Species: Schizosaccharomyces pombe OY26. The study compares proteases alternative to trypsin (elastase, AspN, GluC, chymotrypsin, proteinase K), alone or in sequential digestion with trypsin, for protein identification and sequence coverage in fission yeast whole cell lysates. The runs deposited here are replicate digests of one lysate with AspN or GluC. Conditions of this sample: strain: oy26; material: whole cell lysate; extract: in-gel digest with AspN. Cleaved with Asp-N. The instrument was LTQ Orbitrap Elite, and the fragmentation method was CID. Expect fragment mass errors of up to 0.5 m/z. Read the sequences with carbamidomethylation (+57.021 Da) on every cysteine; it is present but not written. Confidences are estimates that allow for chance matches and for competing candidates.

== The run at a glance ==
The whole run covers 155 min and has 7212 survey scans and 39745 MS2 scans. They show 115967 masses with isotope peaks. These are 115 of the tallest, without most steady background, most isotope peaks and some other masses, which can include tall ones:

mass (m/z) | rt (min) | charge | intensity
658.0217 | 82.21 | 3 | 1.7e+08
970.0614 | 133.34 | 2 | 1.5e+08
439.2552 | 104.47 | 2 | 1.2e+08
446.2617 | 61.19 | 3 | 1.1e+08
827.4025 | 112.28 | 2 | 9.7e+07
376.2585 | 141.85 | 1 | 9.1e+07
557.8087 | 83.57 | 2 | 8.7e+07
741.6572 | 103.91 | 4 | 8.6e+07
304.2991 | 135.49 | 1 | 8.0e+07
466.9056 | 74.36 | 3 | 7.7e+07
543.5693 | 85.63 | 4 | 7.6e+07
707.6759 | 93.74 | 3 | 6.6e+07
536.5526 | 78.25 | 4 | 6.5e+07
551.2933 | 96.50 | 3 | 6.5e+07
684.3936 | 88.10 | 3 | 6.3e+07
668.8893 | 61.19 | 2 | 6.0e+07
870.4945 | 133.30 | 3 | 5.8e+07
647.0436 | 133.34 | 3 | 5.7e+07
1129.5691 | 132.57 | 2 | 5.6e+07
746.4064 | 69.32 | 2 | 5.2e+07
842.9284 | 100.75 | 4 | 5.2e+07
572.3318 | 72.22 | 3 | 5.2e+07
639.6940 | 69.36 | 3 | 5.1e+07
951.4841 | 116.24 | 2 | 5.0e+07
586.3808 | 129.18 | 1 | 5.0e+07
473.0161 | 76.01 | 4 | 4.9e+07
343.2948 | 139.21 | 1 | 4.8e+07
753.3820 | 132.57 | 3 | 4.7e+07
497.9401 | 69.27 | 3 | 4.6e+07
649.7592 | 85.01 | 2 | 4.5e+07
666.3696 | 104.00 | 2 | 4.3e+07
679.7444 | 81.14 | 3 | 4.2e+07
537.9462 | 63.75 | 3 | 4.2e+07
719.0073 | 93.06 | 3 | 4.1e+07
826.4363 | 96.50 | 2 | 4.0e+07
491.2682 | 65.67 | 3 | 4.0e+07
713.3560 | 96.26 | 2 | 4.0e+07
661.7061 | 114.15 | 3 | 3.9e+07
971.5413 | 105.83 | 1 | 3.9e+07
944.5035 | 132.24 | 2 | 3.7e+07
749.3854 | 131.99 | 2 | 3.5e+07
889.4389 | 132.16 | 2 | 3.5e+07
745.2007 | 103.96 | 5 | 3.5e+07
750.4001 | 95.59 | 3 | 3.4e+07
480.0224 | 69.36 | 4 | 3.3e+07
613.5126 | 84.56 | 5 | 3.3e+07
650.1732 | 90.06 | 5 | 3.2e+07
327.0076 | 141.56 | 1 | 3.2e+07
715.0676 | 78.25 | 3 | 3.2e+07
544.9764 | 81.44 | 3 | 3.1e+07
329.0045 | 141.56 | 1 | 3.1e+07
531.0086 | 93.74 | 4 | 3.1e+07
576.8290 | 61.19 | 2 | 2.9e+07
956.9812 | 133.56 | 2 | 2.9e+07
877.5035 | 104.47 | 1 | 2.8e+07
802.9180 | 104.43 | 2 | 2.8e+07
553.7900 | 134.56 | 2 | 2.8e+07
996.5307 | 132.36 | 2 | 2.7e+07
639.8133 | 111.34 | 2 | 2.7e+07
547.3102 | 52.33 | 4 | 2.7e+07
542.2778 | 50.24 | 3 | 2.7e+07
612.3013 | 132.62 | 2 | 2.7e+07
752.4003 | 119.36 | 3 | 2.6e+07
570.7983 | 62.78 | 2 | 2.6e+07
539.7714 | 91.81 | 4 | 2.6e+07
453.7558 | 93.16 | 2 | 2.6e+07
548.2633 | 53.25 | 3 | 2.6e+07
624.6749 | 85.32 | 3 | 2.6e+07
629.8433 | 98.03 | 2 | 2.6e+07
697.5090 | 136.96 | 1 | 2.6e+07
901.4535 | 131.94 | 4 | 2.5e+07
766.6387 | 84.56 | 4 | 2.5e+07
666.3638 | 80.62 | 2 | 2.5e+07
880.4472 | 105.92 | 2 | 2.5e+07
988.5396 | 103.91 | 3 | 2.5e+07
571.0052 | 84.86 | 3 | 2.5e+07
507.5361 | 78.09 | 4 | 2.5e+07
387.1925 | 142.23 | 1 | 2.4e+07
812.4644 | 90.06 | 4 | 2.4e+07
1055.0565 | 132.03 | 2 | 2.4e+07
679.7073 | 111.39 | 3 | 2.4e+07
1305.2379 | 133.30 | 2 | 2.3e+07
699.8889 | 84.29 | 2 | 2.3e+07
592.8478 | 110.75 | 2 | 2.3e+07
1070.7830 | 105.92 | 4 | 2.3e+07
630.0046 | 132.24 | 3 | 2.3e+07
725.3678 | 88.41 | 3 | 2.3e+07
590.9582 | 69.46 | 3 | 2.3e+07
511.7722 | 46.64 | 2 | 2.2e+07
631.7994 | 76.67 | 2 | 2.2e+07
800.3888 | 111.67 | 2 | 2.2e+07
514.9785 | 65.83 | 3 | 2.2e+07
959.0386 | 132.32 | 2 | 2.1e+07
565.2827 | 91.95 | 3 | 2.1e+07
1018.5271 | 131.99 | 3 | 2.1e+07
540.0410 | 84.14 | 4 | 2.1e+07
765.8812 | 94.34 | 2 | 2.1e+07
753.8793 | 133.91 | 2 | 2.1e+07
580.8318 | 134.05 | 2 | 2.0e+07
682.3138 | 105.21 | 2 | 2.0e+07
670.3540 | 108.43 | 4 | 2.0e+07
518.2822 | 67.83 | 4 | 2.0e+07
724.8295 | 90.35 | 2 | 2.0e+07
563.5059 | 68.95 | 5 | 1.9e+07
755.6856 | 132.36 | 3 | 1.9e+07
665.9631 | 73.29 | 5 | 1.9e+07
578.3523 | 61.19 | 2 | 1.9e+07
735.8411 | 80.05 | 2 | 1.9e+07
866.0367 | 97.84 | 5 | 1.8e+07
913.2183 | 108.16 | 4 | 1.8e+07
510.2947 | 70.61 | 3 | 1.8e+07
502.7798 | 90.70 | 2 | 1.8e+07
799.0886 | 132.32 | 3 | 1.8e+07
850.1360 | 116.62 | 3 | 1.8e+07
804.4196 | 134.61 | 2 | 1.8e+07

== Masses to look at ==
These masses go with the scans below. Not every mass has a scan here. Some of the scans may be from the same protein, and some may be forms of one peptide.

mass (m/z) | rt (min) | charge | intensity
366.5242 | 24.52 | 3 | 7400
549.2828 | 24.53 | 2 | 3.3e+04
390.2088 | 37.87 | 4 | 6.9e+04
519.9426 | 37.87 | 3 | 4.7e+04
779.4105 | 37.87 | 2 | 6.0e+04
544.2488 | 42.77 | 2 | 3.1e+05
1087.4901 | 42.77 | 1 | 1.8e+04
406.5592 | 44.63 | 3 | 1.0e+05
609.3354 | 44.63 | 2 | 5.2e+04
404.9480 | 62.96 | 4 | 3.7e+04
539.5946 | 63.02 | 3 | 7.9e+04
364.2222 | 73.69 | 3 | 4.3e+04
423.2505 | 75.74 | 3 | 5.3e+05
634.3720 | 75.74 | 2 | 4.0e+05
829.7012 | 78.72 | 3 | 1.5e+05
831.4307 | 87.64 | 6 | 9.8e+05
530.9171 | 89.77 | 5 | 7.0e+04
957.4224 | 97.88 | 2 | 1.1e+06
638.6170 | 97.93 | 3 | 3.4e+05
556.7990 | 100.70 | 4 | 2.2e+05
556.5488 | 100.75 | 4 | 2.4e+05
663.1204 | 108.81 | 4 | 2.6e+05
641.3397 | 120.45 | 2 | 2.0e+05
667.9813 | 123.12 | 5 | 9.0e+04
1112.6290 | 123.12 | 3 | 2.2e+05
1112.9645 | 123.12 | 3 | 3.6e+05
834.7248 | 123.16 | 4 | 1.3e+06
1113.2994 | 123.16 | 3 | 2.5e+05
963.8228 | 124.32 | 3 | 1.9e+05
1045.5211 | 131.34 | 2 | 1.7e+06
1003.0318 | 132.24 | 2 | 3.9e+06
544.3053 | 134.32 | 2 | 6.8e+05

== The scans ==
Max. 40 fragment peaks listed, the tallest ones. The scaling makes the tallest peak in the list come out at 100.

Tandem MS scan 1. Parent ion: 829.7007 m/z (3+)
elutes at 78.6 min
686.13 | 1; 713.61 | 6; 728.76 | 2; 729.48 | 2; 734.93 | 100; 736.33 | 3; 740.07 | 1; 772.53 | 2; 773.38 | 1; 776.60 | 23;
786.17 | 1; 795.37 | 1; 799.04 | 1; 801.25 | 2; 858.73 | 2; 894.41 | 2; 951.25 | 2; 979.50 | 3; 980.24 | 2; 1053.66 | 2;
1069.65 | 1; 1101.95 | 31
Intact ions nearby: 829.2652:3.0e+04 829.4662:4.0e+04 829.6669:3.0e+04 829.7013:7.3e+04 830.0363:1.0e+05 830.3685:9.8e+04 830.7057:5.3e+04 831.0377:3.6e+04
Interpretation: DGLPM(+15.99)GNAAELCAEEHSIDRASQ
Match probability: 60%
Other contenders: n/a
Peak annotations: 776.60 y(7) | 858.73 y(15) 2+ | 979.50 y(18) 2+ +GNA | 1101.95 y(20) 2+ +PM(+15.99) | 734.93 y(20) 3+

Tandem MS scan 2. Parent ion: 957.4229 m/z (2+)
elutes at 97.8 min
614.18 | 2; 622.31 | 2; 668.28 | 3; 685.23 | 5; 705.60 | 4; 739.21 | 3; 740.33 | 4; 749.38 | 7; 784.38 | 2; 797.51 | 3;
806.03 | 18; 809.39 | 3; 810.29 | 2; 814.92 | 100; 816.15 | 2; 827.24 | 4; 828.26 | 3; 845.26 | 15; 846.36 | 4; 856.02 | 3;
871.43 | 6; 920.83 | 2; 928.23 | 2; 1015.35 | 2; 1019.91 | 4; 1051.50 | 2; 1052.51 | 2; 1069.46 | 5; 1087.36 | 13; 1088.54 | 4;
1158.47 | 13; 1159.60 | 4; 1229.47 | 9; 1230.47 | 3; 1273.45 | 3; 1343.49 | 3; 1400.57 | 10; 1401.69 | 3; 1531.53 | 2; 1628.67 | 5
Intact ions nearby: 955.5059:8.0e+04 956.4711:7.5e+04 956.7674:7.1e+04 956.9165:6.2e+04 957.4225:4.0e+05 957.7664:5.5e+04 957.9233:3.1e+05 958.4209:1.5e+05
Interpretation: DGLPMGNAAELCAEEHSI
Match probability: 99%
Other contenders: n/a
Peak annotations: 614.18 y(5) | 845.26 y(7) +CA | 1087.36 y(9) +EL | 1158.47 y(10) +A | 1343.49 y(12) +NA | 1400.57 y(13) +G | 1531.53 y(14) +M | 1628.67 y(15) +P | 814.92 y(15) 2+ | 871.43 y(16) 2+ +L | 806.03 y(15)-H2O 2+ | 668.28 b(7)-NH3 | 739.21 b(8)-NH3 | 809.39 b(9)-H2O | 1051.50 b(11)-H2O | 1052.51 b(11)-NH3 | 1229.47 y(11) or b(12) | 846.36 y(7) M+1 | 1088.54 y(9) M+1 | 1159.60 y(10) M+1 | 1401.69 y(13) M+1

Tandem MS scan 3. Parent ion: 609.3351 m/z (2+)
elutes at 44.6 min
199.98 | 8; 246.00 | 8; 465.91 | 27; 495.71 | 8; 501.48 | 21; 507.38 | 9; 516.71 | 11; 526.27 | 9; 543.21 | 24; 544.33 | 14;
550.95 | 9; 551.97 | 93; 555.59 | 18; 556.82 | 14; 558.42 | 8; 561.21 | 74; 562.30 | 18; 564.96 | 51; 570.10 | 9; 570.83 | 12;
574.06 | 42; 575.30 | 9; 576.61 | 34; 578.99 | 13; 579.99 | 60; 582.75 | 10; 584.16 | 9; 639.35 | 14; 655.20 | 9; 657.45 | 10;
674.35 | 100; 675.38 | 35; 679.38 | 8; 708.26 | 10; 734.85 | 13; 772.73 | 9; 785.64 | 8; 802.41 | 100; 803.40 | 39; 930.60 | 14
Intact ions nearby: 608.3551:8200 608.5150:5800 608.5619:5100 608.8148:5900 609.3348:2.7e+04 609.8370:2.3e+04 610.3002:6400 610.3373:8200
Interpretation: DTAKKLWERA
Match probability: 99%
Other contenders: n/a
Peak annotations: 561.21 y(4) | 674.35 y(5) +L | 802.41 y(6) +K | 930.60 y(7) +K | 465.91 y(7) 2+ | 501.48 y(8) 2+ +A | 551.97 y(9) 2+ +T | 657.45 b(6) | 564.96 b(9) 2+ +WER | 199.98 b(2)-NH3 | 526.27 b(5)-H2O | 639.35 b(6)-H2O | 562.30 y(4) M+1 | 675.38 y(5) M+1 | 803.40 y(6) M+1

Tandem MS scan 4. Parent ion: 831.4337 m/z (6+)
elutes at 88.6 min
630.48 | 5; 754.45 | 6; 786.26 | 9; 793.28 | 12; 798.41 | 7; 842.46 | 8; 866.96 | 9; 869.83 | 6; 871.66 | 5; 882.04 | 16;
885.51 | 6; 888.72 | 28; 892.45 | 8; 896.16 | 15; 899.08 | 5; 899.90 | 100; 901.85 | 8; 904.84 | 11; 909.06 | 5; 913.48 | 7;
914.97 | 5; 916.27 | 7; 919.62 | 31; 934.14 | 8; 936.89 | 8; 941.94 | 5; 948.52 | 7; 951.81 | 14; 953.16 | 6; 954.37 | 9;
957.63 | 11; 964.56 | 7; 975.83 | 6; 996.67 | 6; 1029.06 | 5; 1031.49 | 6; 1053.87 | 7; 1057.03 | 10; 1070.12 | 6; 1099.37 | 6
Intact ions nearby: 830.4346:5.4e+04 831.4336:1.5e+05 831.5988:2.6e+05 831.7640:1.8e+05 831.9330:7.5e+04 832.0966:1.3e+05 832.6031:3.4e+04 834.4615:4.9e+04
Interpretation: not identified

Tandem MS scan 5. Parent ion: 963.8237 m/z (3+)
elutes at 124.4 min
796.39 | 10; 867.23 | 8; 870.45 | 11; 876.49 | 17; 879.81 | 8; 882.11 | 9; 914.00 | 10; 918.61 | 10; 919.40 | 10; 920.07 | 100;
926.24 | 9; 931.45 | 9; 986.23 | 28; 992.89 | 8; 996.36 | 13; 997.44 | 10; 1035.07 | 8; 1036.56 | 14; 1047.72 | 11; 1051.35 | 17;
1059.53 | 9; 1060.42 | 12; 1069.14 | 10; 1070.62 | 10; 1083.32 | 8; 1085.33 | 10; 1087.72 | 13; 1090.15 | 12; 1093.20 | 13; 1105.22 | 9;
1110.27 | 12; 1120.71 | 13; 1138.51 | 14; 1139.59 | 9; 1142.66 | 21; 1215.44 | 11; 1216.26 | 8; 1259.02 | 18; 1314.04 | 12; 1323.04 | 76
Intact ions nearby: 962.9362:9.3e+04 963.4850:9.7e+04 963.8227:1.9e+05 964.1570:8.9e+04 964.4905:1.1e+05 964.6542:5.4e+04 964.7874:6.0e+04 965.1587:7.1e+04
Interpretation: DVELICHIASPFFVENVTDNKSQLL selected as M+1
Match probability: 80%
Other contenders: DVELICHIASPFFVENVTDN(+0.98)KSQLL (prob. 5%)
Peak annotations, assuming the first: 918.61 y(8) | 1051.35 b(9) | 1138.51 b(10) +S | 986.23 b(17) 2+ | 1036.56 b(18) 2+ +T | 1215.44 b(21) 2+ +DNK | 1323.04 b(23) 2+ +SQ | 1139.59 b(10) M+1

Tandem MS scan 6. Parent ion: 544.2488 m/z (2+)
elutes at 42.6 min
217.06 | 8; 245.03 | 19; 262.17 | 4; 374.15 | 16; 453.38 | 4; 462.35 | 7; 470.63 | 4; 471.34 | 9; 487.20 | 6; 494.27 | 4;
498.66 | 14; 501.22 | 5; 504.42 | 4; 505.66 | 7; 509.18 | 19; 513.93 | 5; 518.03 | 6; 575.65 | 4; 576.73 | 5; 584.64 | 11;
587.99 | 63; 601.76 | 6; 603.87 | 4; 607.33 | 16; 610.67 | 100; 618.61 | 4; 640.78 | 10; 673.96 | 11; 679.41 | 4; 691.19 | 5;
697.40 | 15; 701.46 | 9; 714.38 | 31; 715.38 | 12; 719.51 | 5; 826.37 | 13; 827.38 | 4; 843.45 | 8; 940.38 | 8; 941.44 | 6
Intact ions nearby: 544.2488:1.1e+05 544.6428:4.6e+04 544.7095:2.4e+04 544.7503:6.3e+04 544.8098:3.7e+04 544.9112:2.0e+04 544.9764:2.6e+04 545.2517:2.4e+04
Interpretation: DEEPKNLNE
Match probability: 99%
Other contenders: n/a
Peak annotations: 262.17 y(2) +NE | 714.38 y(6) | 843.45 y(7) +E | 245.03 b(2) +DE | 374.15 b(3) +E | 826.37 b(7) | 940.38 b(8) +N | 697.40 y(6)-NH3 | 217.06 a(2) | 715.38 y(6) M+1 | 827.38 b(7) M+1

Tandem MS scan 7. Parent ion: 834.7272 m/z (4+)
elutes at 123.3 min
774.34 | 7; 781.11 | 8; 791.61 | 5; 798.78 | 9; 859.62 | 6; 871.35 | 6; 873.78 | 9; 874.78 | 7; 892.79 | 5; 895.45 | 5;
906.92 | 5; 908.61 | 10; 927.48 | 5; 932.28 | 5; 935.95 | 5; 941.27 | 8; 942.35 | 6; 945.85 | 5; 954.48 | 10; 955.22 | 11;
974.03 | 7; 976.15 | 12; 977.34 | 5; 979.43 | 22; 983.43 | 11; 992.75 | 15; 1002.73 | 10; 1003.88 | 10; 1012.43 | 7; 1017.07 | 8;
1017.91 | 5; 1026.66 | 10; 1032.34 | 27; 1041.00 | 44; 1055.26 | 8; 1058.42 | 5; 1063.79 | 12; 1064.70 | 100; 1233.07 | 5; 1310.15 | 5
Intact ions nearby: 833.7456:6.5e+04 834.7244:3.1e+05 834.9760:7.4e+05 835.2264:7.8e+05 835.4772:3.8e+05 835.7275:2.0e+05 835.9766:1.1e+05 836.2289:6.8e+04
Interpretation: DGASALVLMSAAKVKELGLKPLAKIIGWGEAAQ
Match probability: 90%
Other contenders: n/a
Peak annotations: 1041.00 b(21) 2+ | 1002.73 y(29) 3+ or y(19)-H2O 2+

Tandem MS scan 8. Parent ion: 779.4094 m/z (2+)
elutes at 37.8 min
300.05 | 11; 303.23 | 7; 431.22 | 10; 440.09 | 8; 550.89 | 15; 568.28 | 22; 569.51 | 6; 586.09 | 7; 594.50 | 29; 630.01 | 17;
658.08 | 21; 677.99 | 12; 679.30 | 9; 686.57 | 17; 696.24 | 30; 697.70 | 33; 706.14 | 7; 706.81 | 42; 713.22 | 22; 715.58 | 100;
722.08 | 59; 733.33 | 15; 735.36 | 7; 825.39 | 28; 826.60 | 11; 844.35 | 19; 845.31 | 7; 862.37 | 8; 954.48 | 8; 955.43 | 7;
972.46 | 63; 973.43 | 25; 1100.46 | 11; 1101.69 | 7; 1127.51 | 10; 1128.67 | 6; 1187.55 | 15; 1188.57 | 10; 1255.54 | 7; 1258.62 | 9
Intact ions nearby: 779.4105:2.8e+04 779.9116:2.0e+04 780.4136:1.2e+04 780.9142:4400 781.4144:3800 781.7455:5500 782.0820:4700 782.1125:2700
Interpretation: DALASKFEQHQRK
Match probability: 99%
Other contenders: n/a
Peak annotations: 303.23 y(2) +RK | 431.22 y(3) +Q | 568.28 y(4) +H | 696.24 y(5) +Q | 825.39 y(6) +E | 972.46 y(7) +F | 1100.46 y(8) +K | 550.89 y(8) 2+ | 1187.55 y(9) +S | 594.50 y(9) 2+ | 1258.62 y(10) +A | 630.01 y(10) 2+ | 686.57 y(11) 2+ +L | 722.08 y(12) 2+ +A | 300.05 b(3) +DAL | 733.33 b(7) | 862.37 b(8) +E | 1127.51 b(10) +QH | 1255.54 b(11) +Q | 706.81 b(12) 2+ +R | 679.30 y(5)-NH3 | 954.48 y(7)-H2O | 440.09 b(5)-H2O | 844.35 b(8)-H2O | 1128.67 b(10) M+1 | 1188.57 y(9) M+1

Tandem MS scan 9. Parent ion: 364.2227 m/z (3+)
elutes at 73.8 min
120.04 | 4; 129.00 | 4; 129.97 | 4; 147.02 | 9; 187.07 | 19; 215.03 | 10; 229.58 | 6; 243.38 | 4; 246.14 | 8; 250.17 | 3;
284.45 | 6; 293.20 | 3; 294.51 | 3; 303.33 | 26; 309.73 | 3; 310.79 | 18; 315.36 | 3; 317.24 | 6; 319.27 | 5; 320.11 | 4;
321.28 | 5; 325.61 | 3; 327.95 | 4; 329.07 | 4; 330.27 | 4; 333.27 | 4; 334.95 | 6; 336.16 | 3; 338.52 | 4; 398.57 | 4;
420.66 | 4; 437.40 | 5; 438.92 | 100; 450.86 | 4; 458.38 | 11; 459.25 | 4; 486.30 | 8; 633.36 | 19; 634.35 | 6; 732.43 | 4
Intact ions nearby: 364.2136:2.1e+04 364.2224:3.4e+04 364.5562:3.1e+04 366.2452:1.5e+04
Interpretation: DKIEFVIVK
Match probability: 95%
Other contenders: n/a
Peak annotations: 147.02 y(1) +K | 246.14 y(2) +V | 458.38 y(4) +VI | 303.33 y(5) 2+ +F | 486.30 b(4) | 633.36 b(5) +F | 317.24 b(5) 2+ | 732.43 b(6) +V | 120.04 immonium F | 459.25 y(4) M+1 | 634.35 b(5) M+1

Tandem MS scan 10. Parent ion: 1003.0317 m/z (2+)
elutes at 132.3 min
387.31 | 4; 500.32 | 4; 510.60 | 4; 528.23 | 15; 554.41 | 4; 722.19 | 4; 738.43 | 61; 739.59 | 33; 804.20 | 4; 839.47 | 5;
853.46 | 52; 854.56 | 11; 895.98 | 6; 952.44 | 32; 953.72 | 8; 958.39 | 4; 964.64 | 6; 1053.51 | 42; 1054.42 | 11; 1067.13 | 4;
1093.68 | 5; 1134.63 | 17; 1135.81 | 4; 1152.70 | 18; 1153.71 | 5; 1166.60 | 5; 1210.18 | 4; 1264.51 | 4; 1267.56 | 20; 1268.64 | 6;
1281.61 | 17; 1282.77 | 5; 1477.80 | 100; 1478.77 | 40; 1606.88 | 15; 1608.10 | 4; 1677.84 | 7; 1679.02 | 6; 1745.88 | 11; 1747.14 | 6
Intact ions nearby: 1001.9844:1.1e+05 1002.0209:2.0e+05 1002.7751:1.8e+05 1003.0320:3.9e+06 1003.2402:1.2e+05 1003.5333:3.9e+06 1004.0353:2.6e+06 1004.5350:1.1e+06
Interpretation: DVIAEPVDITVDPSFFKL
Match probability: 99%
Other contenders: n/a
Peak annotations: 554.41 y(4) | 738.43 y(6) +PS | 853.46 y(7) +D | 1053.51 y(9) +TV | 1166.60 y(10) +I | 1281.61 y(11) +D | 1477.80 y(13) +PV | 1606.88 y(14) +E | 1677.84 y(15) +A | 895.98 y(16) 2+ +I | 528.23 b(5) | 1152.70 b(11) | 1267.56 b(12) +D | 1745.88 b(16) | 1134.63 b(11)-H2O | 500.32 a(5) | 952.44 y(8) or b(9) | 739.59 y(6) M+1 | 854.56 y(7) M+1 | 1054.42 y(9) M+1 | 1135.81 b(11)-H2O M+1 | 1153.71 b(11) M+1 | 1268.64 b(12) M+1 | 1282.77 y(11) M+1 | 1478.77 y(13) M+1 | 1679.02 y(15) M+1

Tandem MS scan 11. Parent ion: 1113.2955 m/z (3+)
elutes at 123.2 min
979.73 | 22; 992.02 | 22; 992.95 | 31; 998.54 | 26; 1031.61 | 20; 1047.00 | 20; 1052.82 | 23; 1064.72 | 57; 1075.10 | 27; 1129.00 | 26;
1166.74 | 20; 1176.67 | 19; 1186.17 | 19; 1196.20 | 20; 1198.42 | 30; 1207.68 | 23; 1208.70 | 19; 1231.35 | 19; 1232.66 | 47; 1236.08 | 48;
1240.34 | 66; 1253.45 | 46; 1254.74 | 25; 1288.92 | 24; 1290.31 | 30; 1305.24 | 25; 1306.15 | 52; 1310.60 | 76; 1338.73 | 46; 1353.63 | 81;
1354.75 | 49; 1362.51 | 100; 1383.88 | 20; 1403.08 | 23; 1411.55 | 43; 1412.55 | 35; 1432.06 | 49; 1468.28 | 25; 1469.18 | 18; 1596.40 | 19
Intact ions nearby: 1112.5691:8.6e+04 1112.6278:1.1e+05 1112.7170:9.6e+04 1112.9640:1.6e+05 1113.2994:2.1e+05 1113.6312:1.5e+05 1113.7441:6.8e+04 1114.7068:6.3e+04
Interpretation: DGASALVLMSAAKVKELGLKPLAKIIGWGEAAQ(+0.98) selected as M+1
Match probability: 65%
Other contenders: DGASALVLMSAAKVKELGLKPLAKIIGWGEAAQ selected as M+2 (prob. 25%)
Peak annotations, assuming the first: 1240.34 y(24) 2+ | 1306.15 y(25) 2+ +M | 1362.51 y(26) 2+ +L | 1468.28 y(28) 2+ +LV | 992.02 b(20) 2+ | 1253.45 b(25) 2+ | 1338.73 b(27) 2+ +IG | 1052.82 y(20)-H2O 2+ | 1231.35 y(24)-H2O 2+ | 998.54 b(11)-H2O | 1031.61 b(21)-H2O 2+

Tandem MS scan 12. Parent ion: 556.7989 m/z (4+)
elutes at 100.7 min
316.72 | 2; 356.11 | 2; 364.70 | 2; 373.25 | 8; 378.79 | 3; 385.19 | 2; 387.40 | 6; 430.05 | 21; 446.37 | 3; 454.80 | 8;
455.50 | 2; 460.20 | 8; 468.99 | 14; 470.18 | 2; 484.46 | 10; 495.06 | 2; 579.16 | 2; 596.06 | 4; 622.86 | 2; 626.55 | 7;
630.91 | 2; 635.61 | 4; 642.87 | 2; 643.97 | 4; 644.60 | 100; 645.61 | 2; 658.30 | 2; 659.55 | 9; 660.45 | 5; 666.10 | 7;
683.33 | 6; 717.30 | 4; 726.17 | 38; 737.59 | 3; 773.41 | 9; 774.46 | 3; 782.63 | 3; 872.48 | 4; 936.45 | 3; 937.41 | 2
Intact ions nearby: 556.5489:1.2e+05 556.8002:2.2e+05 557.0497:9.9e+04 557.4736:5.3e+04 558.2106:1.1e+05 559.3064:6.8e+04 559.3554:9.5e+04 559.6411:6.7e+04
Interpretation: DLRQFLYPSWTWQNKKI selected as M+1
Match probability: 90%
Other contenders: n/a
Peak annotations: 596.06 y(9) 2+ | 644.60 y(10) 2+ +P | 430.05 y(10) 3+ | 726.17 y(11) 2+ +Y | 782.63 y(12) 2+ +L | 385.19 b(3) +DLR | 773.41 b(6) +QFL | 387.40 b(6) 2+ | 936.45 b(7) +Y | 468.99 b(7) 2+ | 484.46 y(11) 3+ or y(4)-H2O | 774.46 b(6) M+1 | 937.41 b(7) M+1

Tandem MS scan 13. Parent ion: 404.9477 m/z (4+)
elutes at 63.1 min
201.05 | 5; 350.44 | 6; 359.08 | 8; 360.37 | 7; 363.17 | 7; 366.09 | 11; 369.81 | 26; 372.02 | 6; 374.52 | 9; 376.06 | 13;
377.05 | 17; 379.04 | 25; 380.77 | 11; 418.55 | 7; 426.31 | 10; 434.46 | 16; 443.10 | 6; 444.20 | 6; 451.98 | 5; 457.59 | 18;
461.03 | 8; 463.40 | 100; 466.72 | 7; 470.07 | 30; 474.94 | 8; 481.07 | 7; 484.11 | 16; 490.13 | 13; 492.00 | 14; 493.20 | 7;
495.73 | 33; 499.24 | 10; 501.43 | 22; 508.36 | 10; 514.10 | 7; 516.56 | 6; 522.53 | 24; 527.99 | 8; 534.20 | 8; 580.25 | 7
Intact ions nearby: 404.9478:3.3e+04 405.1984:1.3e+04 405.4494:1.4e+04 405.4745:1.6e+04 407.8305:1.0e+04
Interpretation: DNSFSKSLGFKYHS
Match probability: 95%
Other contenders: n/a
Peak annotations: 369.81 y(6) 2+ | 426.31 y(7) 2+ +L | 470.07 y(8) 2+ +S | 434.46 y(11) 3+ +FSK | 463.40 y(12) 3+ +S | 501.43 y(13) 3+ +N

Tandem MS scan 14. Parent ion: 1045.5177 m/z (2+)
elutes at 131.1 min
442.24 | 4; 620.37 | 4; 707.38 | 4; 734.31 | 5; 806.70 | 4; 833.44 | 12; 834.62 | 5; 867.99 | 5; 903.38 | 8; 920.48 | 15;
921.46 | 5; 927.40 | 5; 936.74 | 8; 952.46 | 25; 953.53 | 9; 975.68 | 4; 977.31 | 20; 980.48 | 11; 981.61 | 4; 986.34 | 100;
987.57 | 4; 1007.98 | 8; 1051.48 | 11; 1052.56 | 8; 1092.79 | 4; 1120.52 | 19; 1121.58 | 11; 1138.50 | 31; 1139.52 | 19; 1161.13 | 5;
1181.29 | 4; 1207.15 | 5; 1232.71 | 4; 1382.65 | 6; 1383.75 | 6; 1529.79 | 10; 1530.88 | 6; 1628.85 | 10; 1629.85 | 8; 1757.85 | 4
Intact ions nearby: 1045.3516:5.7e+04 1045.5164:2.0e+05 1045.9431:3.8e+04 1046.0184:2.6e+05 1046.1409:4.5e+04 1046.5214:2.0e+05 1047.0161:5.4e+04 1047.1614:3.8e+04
Interpretation: DVELICHIASPFFVENVT
Match probability: 99%
Other contenders: n/a
Peak annotations: 952.46 y(8) | 980.48 b(8) | 1051.48 b(9) +A | 1138.50 b(10) +S | 1382.65 b(12) +PF | 1529.79 b(13) +F | 1628.85 b(14) +V | 1757.85 b(15) +E | 936.74 b(16) 2+ +N | 986.34 b(17) 2+ +V | 1120.52 b(10)-H2O | 953.53 y(8) M+1 | 981.61 b(8) M+1 | 1052.56 b(9) M+1 | 1121.58 b(10)-H2O M+1 | 1139.52 b(10) M+1 | 1383.75 b(12) M+1 | 1530.88 b(13) M+1 | 1629.85 b(14) M+1

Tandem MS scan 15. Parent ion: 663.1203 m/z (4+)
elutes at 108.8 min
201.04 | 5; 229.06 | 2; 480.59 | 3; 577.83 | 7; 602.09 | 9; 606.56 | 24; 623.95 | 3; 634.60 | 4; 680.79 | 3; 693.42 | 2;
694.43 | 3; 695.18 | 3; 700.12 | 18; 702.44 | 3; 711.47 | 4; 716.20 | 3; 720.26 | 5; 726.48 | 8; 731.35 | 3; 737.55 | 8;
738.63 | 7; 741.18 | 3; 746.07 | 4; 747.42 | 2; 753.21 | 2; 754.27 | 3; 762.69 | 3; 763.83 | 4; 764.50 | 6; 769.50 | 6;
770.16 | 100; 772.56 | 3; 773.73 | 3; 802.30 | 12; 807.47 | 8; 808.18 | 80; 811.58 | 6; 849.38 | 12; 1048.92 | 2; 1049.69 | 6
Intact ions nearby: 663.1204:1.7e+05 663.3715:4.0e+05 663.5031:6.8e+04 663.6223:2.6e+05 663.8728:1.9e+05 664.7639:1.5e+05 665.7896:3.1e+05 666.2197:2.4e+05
Interpretation: DINPIGGISKTDLKSFLRYAKEAL
Match probability: 90%
Other contenders: n/a
Peak annotations: 694.43 y(6) | 700.12 y(19) 3+ | 737.55 y(20) 3+ +I | 808.18 y(22) 3+ +NP | 229.06 b(2) +DI | 606.56 b(12) 2+ | 849.38 b(9)-H2O | 201.04 a(2) | 770.16 y(21) 3+ or b(15) 2+

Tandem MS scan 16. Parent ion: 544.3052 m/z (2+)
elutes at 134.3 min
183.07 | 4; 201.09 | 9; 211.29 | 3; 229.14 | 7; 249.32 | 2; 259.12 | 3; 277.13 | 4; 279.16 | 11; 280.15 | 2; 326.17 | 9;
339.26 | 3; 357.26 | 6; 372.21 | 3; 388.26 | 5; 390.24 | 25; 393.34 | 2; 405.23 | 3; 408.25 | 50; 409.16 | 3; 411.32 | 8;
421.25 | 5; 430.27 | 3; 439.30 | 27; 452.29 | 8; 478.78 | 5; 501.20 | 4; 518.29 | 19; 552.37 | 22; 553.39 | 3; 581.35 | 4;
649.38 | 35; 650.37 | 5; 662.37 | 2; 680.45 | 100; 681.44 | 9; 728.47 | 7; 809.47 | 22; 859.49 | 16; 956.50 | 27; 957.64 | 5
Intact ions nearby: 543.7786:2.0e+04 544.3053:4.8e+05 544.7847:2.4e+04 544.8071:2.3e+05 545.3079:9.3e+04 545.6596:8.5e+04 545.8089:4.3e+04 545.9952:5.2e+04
Interpretation: DLPILQEFL
Match probability: 99%
Other contenders: n/a
Peak annotations: 279.16 y(2) +FL | 408.25 y(3) +E | 649.38 y(5) +LQ | 859.49 y(7) +PI | 229.14 b(2) +DL | 326.17 b(3) +P | 439.30 b(4) +I | 552.37 b(5) +L | 680.45 b(6) +Q | 809.47 b(7) +E | 956.50 b(8) +F | 390.24 y(3)-H2O | 518.29 y(4)-H2O | 421.25 b(4)-H2O | 662.37 b(6)-H2O | 201.09 a(2) | 411.32 a(4) | 409.16 y(3) M+1 | 553.39 b(5) M+1 | 650.37 y(5) M+1 | 681.44 b(6) M+1 | 957.64 b(8) M+1

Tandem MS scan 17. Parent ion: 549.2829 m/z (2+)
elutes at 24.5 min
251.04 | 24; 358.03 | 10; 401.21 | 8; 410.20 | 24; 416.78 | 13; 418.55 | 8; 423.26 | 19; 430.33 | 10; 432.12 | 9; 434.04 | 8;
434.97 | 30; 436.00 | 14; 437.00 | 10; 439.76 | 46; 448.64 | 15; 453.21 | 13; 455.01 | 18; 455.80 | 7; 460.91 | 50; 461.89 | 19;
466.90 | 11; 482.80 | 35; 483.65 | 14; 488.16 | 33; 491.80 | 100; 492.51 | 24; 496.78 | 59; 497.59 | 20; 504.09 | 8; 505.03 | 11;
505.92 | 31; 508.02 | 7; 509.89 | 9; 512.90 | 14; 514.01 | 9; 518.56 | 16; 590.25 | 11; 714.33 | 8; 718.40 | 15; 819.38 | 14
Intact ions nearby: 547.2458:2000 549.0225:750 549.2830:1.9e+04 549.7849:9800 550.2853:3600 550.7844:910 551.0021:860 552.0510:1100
Interpretation: DYTKRKAES
Match probability: 99%
Other contenders: n/a
Peak annotations: 434.04 y(4) | 590.25 y(5) +R | 718.40 y(6) +K | 819.38 y(7) +T | 410.20 y(7) 2+ | 491.80 y(8) 2+ +Y | 508.02 b(4) | 496.78 b(8) 2+ | 251.04 a(2)

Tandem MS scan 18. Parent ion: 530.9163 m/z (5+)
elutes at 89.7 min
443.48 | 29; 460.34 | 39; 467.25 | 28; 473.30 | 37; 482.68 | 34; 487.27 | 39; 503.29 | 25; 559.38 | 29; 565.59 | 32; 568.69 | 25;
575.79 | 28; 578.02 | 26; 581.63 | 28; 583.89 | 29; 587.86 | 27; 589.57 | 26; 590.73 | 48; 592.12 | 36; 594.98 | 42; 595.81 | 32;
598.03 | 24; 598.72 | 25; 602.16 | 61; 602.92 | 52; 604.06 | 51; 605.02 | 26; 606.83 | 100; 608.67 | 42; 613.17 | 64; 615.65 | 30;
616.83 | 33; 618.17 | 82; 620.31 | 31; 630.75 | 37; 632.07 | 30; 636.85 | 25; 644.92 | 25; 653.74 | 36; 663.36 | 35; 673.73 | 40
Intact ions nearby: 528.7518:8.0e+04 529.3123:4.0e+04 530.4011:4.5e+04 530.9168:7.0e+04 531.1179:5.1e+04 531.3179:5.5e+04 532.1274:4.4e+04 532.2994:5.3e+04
Interpretation: DKFLKAIKKSSVVEEVLKFATAKA
Match probability: 90%
Other contenders: n/a
Peak annotations: none

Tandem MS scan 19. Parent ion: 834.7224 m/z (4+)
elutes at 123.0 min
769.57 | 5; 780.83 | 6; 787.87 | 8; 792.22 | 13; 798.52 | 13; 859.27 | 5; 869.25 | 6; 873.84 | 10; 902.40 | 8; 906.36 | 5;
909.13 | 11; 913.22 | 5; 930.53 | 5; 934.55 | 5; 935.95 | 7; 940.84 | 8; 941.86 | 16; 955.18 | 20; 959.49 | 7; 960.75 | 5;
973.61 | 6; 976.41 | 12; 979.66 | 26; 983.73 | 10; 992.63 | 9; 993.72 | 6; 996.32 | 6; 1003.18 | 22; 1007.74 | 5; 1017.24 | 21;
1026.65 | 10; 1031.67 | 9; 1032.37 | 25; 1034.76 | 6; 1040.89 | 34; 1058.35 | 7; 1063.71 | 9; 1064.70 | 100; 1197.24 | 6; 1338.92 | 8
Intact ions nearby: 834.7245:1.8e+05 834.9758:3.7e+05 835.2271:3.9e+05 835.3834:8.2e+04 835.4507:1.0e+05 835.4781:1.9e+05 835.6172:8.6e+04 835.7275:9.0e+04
Interpretation: DGASALVLMSAAKVKELGLKPLAKIIGWGEAAQ
Match probability: 60%
Other contenders: n/a
Peak annotations: 1040.89 b(21) 2+ | 873.84 b(26) 3+ or y(17)-H2O 2+ | 1031.67 b(21)-H2O 2+ or y(30) 3+

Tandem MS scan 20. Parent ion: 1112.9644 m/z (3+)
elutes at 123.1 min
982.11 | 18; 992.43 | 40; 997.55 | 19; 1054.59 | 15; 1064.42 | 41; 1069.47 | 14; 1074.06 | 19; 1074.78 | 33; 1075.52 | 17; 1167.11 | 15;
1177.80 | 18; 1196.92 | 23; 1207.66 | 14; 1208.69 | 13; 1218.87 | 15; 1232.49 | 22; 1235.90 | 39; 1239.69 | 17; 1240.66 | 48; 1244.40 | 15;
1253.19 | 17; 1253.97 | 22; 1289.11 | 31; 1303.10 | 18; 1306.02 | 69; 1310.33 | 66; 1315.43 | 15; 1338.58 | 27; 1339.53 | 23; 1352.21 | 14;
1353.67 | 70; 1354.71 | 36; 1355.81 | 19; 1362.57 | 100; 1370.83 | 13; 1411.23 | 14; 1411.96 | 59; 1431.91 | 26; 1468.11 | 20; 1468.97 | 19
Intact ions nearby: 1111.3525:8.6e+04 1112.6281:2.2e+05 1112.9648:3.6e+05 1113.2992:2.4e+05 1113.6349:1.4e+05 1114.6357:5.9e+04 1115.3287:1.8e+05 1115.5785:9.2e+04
Interpretation: DGASALVLMSAAKVKELGLKPLAKIIGWGEAAQ selected as M+1
Match probability: 55%
Other contenders: n/a
Peak annotations: 1353.67 y(13) | 1411.23 y(27) 2+ | 1468.11 y(28) 2+ +L | 992.43 b(20) 2+ | 1196.92 b(24) 2+ | 1253.19 b(25) 2+ +I | 1338.58 b(27) 2+ +IG | 1054.59 y(10)-H2O | 1069.47 b(12)-H2O | 1244.40 b(25)-H2O 2+ | 1239.69 y(24) 2+ or y(12)-NH3 | 1354.71 y(13) M+1

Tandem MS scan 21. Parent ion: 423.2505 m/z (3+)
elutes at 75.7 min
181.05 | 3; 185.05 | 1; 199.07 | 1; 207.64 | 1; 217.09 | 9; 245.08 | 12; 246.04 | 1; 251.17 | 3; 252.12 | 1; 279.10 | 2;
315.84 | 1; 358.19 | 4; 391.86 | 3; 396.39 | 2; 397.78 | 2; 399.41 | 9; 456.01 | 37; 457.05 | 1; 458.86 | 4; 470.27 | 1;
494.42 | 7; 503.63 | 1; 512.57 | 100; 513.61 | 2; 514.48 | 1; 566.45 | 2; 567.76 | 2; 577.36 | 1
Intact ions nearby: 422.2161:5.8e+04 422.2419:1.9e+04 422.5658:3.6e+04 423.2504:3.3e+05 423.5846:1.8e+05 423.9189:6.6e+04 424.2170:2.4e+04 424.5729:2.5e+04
Interpretation: DELIRLNPGLK
Match probability: 99%
Other contenders: n/a
Peak annotations: 399.41 y(7) 2+ | 456.01 y(8) 2+ +I | 512.57 y(9) 2+ +L | 245.08 b(2) +DE | 358.19 b(3) +L | 217.09 a(2)

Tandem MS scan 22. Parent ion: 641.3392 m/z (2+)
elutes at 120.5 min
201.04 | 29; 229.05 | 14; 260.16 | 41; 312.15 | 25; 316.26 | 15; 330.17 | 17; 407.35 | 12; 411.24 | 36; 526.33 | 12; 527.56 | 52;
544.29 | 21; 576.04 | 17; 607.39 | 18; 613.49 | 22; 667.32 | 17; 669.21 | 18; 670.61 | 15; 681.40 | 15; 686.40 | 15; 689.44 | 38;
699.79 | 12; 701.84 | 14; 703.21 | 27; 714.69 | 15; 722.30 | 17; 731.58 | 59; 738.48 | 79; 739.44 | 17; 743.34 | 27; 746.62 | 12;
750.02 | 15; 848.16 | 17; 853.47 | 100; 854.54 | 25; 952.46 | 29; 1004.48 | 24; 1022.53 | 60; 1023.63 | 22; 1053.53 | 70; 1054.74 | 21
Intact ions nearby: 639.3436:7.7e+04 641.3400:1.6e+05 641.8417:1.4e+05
Against scan 10, this peptide measures about 723.38 Da lighter. The peaks in common include scan 10's y(6), y(7) and y(9). Shifted by that mass: that scan's b(12) to 544.29 (b(5) here), b(16) to 1022.53 (b(9) here).
Interpretation: DITVDPSFFKL
Match probability: 99%
Other contenders: n/a
Peak annotations: 260.16 y(2) +KL | 407.35 y(3) +F | 738.48 y(6) +PSF | 853.47 y(7) +D | 952.46 y(8) +V | 1053.53 y(9) +T | 527.56 y(9) 2+ | 229.05 b(2) +DI | 330.17 b(3) +T | 544.29 b(5) +VD | 1022.53 b(9) | 576.04 b(10) 2+ +K | 312.15 b(3)-H2O | 411.24 b(4)-H2O | 526.33 b(5)-H2O | 1004.48 b(9)-H2O | 201.04 a(2) | 739.44 y(6) M+1 | 854.54 y(7) M+1 | 1023.63 b(9) M+1

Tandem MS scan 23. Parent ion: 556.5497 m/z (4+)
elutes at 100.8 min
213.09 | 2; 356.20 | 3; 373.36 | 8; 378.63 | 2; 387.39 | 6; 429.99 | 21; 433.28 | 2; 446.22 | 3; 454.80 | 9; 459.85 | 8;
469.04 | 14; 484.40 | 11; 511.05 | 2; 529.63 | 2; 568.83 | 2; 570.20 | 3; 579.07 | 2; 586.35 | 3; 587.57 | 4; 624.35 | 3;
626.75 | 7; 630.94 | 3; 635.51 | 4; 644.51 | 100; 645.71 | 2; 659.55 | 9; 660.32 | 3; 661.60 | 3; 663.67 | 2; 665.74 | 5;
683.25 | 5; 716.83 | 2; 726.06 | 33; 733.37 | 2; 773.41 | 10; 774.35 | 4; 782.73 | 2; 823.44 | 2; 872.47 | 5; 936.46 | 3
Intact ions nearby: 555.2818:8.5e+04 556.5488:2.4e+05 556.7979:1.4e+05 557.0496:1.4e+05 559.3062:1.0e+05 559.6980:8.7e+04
Interpretation: DLRQFLYPSWTWQNKKI
Match probability: 90%
Other contenders: n/a
Peak annotations: 644.51 y(10) 2+ | 429.99 y(10) 3+ | 726.06 y(11) 2+ +Y | 773.41 b(6) | 936.46 b(7) +Y | 469.04 b(7) 2+ | 484.40 y(4)-H2O or y(11) 3+ | 774.35 b(6) M+1

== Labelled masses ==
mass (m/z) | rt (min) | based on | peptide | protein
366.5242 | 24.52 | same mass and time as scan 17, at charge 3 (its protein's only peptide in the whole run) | DYTKRKAES | spb1 (rests on one peptide)
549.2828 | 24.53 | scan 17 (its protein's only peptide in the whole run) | DYTKRKAES | spb1 (rests on one peptide)
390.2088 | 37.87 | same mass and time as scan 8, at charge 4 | DALASKFEQHQRK | SPCC553.02
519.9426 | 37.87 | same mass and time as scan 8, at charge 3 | DALASKFEQHQRK | SPCC553.02
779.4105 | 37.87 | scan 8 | DALASKFEQHQRK | SPCC553.02
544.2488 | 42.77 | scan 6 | DEEPKNLNE | erg10
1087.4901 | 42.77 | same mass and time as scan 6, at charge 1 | DEEPKNLNE | erg10
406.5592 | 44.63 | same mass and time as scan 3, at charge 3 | DTAKKLWERA | SPAC513.07
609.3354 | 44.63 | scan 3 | DTAKKLWERA | SPAC513.07
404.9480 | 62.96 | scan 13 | DNSFSKSLGFKYHS | SPAC513.07
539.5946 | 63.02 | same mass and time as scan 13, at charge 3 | DNSFSKSLGFKYHS | SPAC513.07
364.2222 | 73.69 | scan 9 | DKIEFVIVK | SPAC513.07
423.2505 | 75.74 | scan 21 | DELIRLNPGLK | SPAC513.07
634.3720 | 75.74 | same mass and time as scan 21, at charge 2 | DELIRLNPGLK | SPAC513.07
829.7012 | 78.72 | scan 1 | DGLPM(+15.99)GNAAELCAEEHSIDRASQ (uncertain) | erg10, if the peptide is right
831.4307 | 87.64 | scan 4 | unknown | -
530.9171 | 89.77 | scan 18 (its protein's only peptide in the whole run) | DKFLKAIKKSSVVEEVLKFATAKA | top2 (rests on one peptide)
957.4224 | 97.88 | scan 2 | DGLPMGNAAELCAEEHSI | erg10
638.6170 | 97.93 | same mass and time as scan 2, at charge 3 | DGLPMGNAAELCAEEHSI | erg10
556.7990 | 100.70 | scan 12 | DLRQFLYPSWTWQNKKI selected as M+1 | SPCC553.02
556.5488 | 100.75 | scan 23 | DLRQFLYPSWTWQNKKI | SPCC553.02
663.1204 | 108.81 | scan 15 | DINPIGGISKTDLKSFLRYAKEAL | SPCC553.02
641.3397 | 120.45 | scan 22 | DITVDPSFFKL | SPAC513.07
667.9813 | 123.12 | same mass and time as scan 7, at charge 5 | DGASALVLMSAAKVKELGLKPLAKIIGWGEAAQ | erg10
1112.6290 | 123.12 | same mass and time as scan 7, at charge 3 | DGASALVLMSAAKVKELGLKPLAKIIGWGEAAQ | erg10
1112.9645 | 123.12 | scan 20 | DGASALVLMSAAKVKELGLKPLAKIIGWGEAAQ selected as M+1 (uncertain) | erg10, if the peptide is right
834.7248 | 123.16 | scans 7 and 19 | DGASALVLMSAAKVKELGLKPLAKIIGWGEAAQ | erg10
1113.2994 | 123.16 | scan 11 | DGASALVLMSAAKVKELGLKPLAKIIGWGEAAQ(+0.98) selected as M+1 (uncertain) | erg10
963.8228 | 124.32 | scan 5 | DVELICHIASPFFVENVTDNKSQLL selected as M+1 (uncertain) | SPAC513.07
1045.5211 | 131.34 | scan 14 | DVELICHIASPFFVENVT | SPAC513.07
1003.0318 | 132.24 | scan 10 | DVIAEPVDITVDPSFFKL | SPAC513.07
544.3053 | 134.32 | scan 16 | DLPILQEFL | SPCC553.02

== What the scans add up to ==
- Scans 2, 6, 7 and 11: 3 peptides of Acetyl-CoA acetyltransferase (erg10, Q9UQW6). These scans cover residues 155-172, 220-228 and 254-286 of its 395 residues. Scans 1, 19 and 20 may belong here too.
- Scans 3, 5, 9, 10, 13, 14, 21 and 22: 8 peptides of Putative uncharacterized oxidoreductase C513.07 (SPAC513.07, Q9UT59). These scans cover residues 41-60, 74-98, 285-316 and 323-332 of its 336 residues.
- Scans 8, 12, 15, 16 and 23: 4 peptides of Putative glutamine-dependent NAD(+) synthetase (SPCC553.02, O74940). These scans cover residues 537-569 and 671-700 of its 700 residues.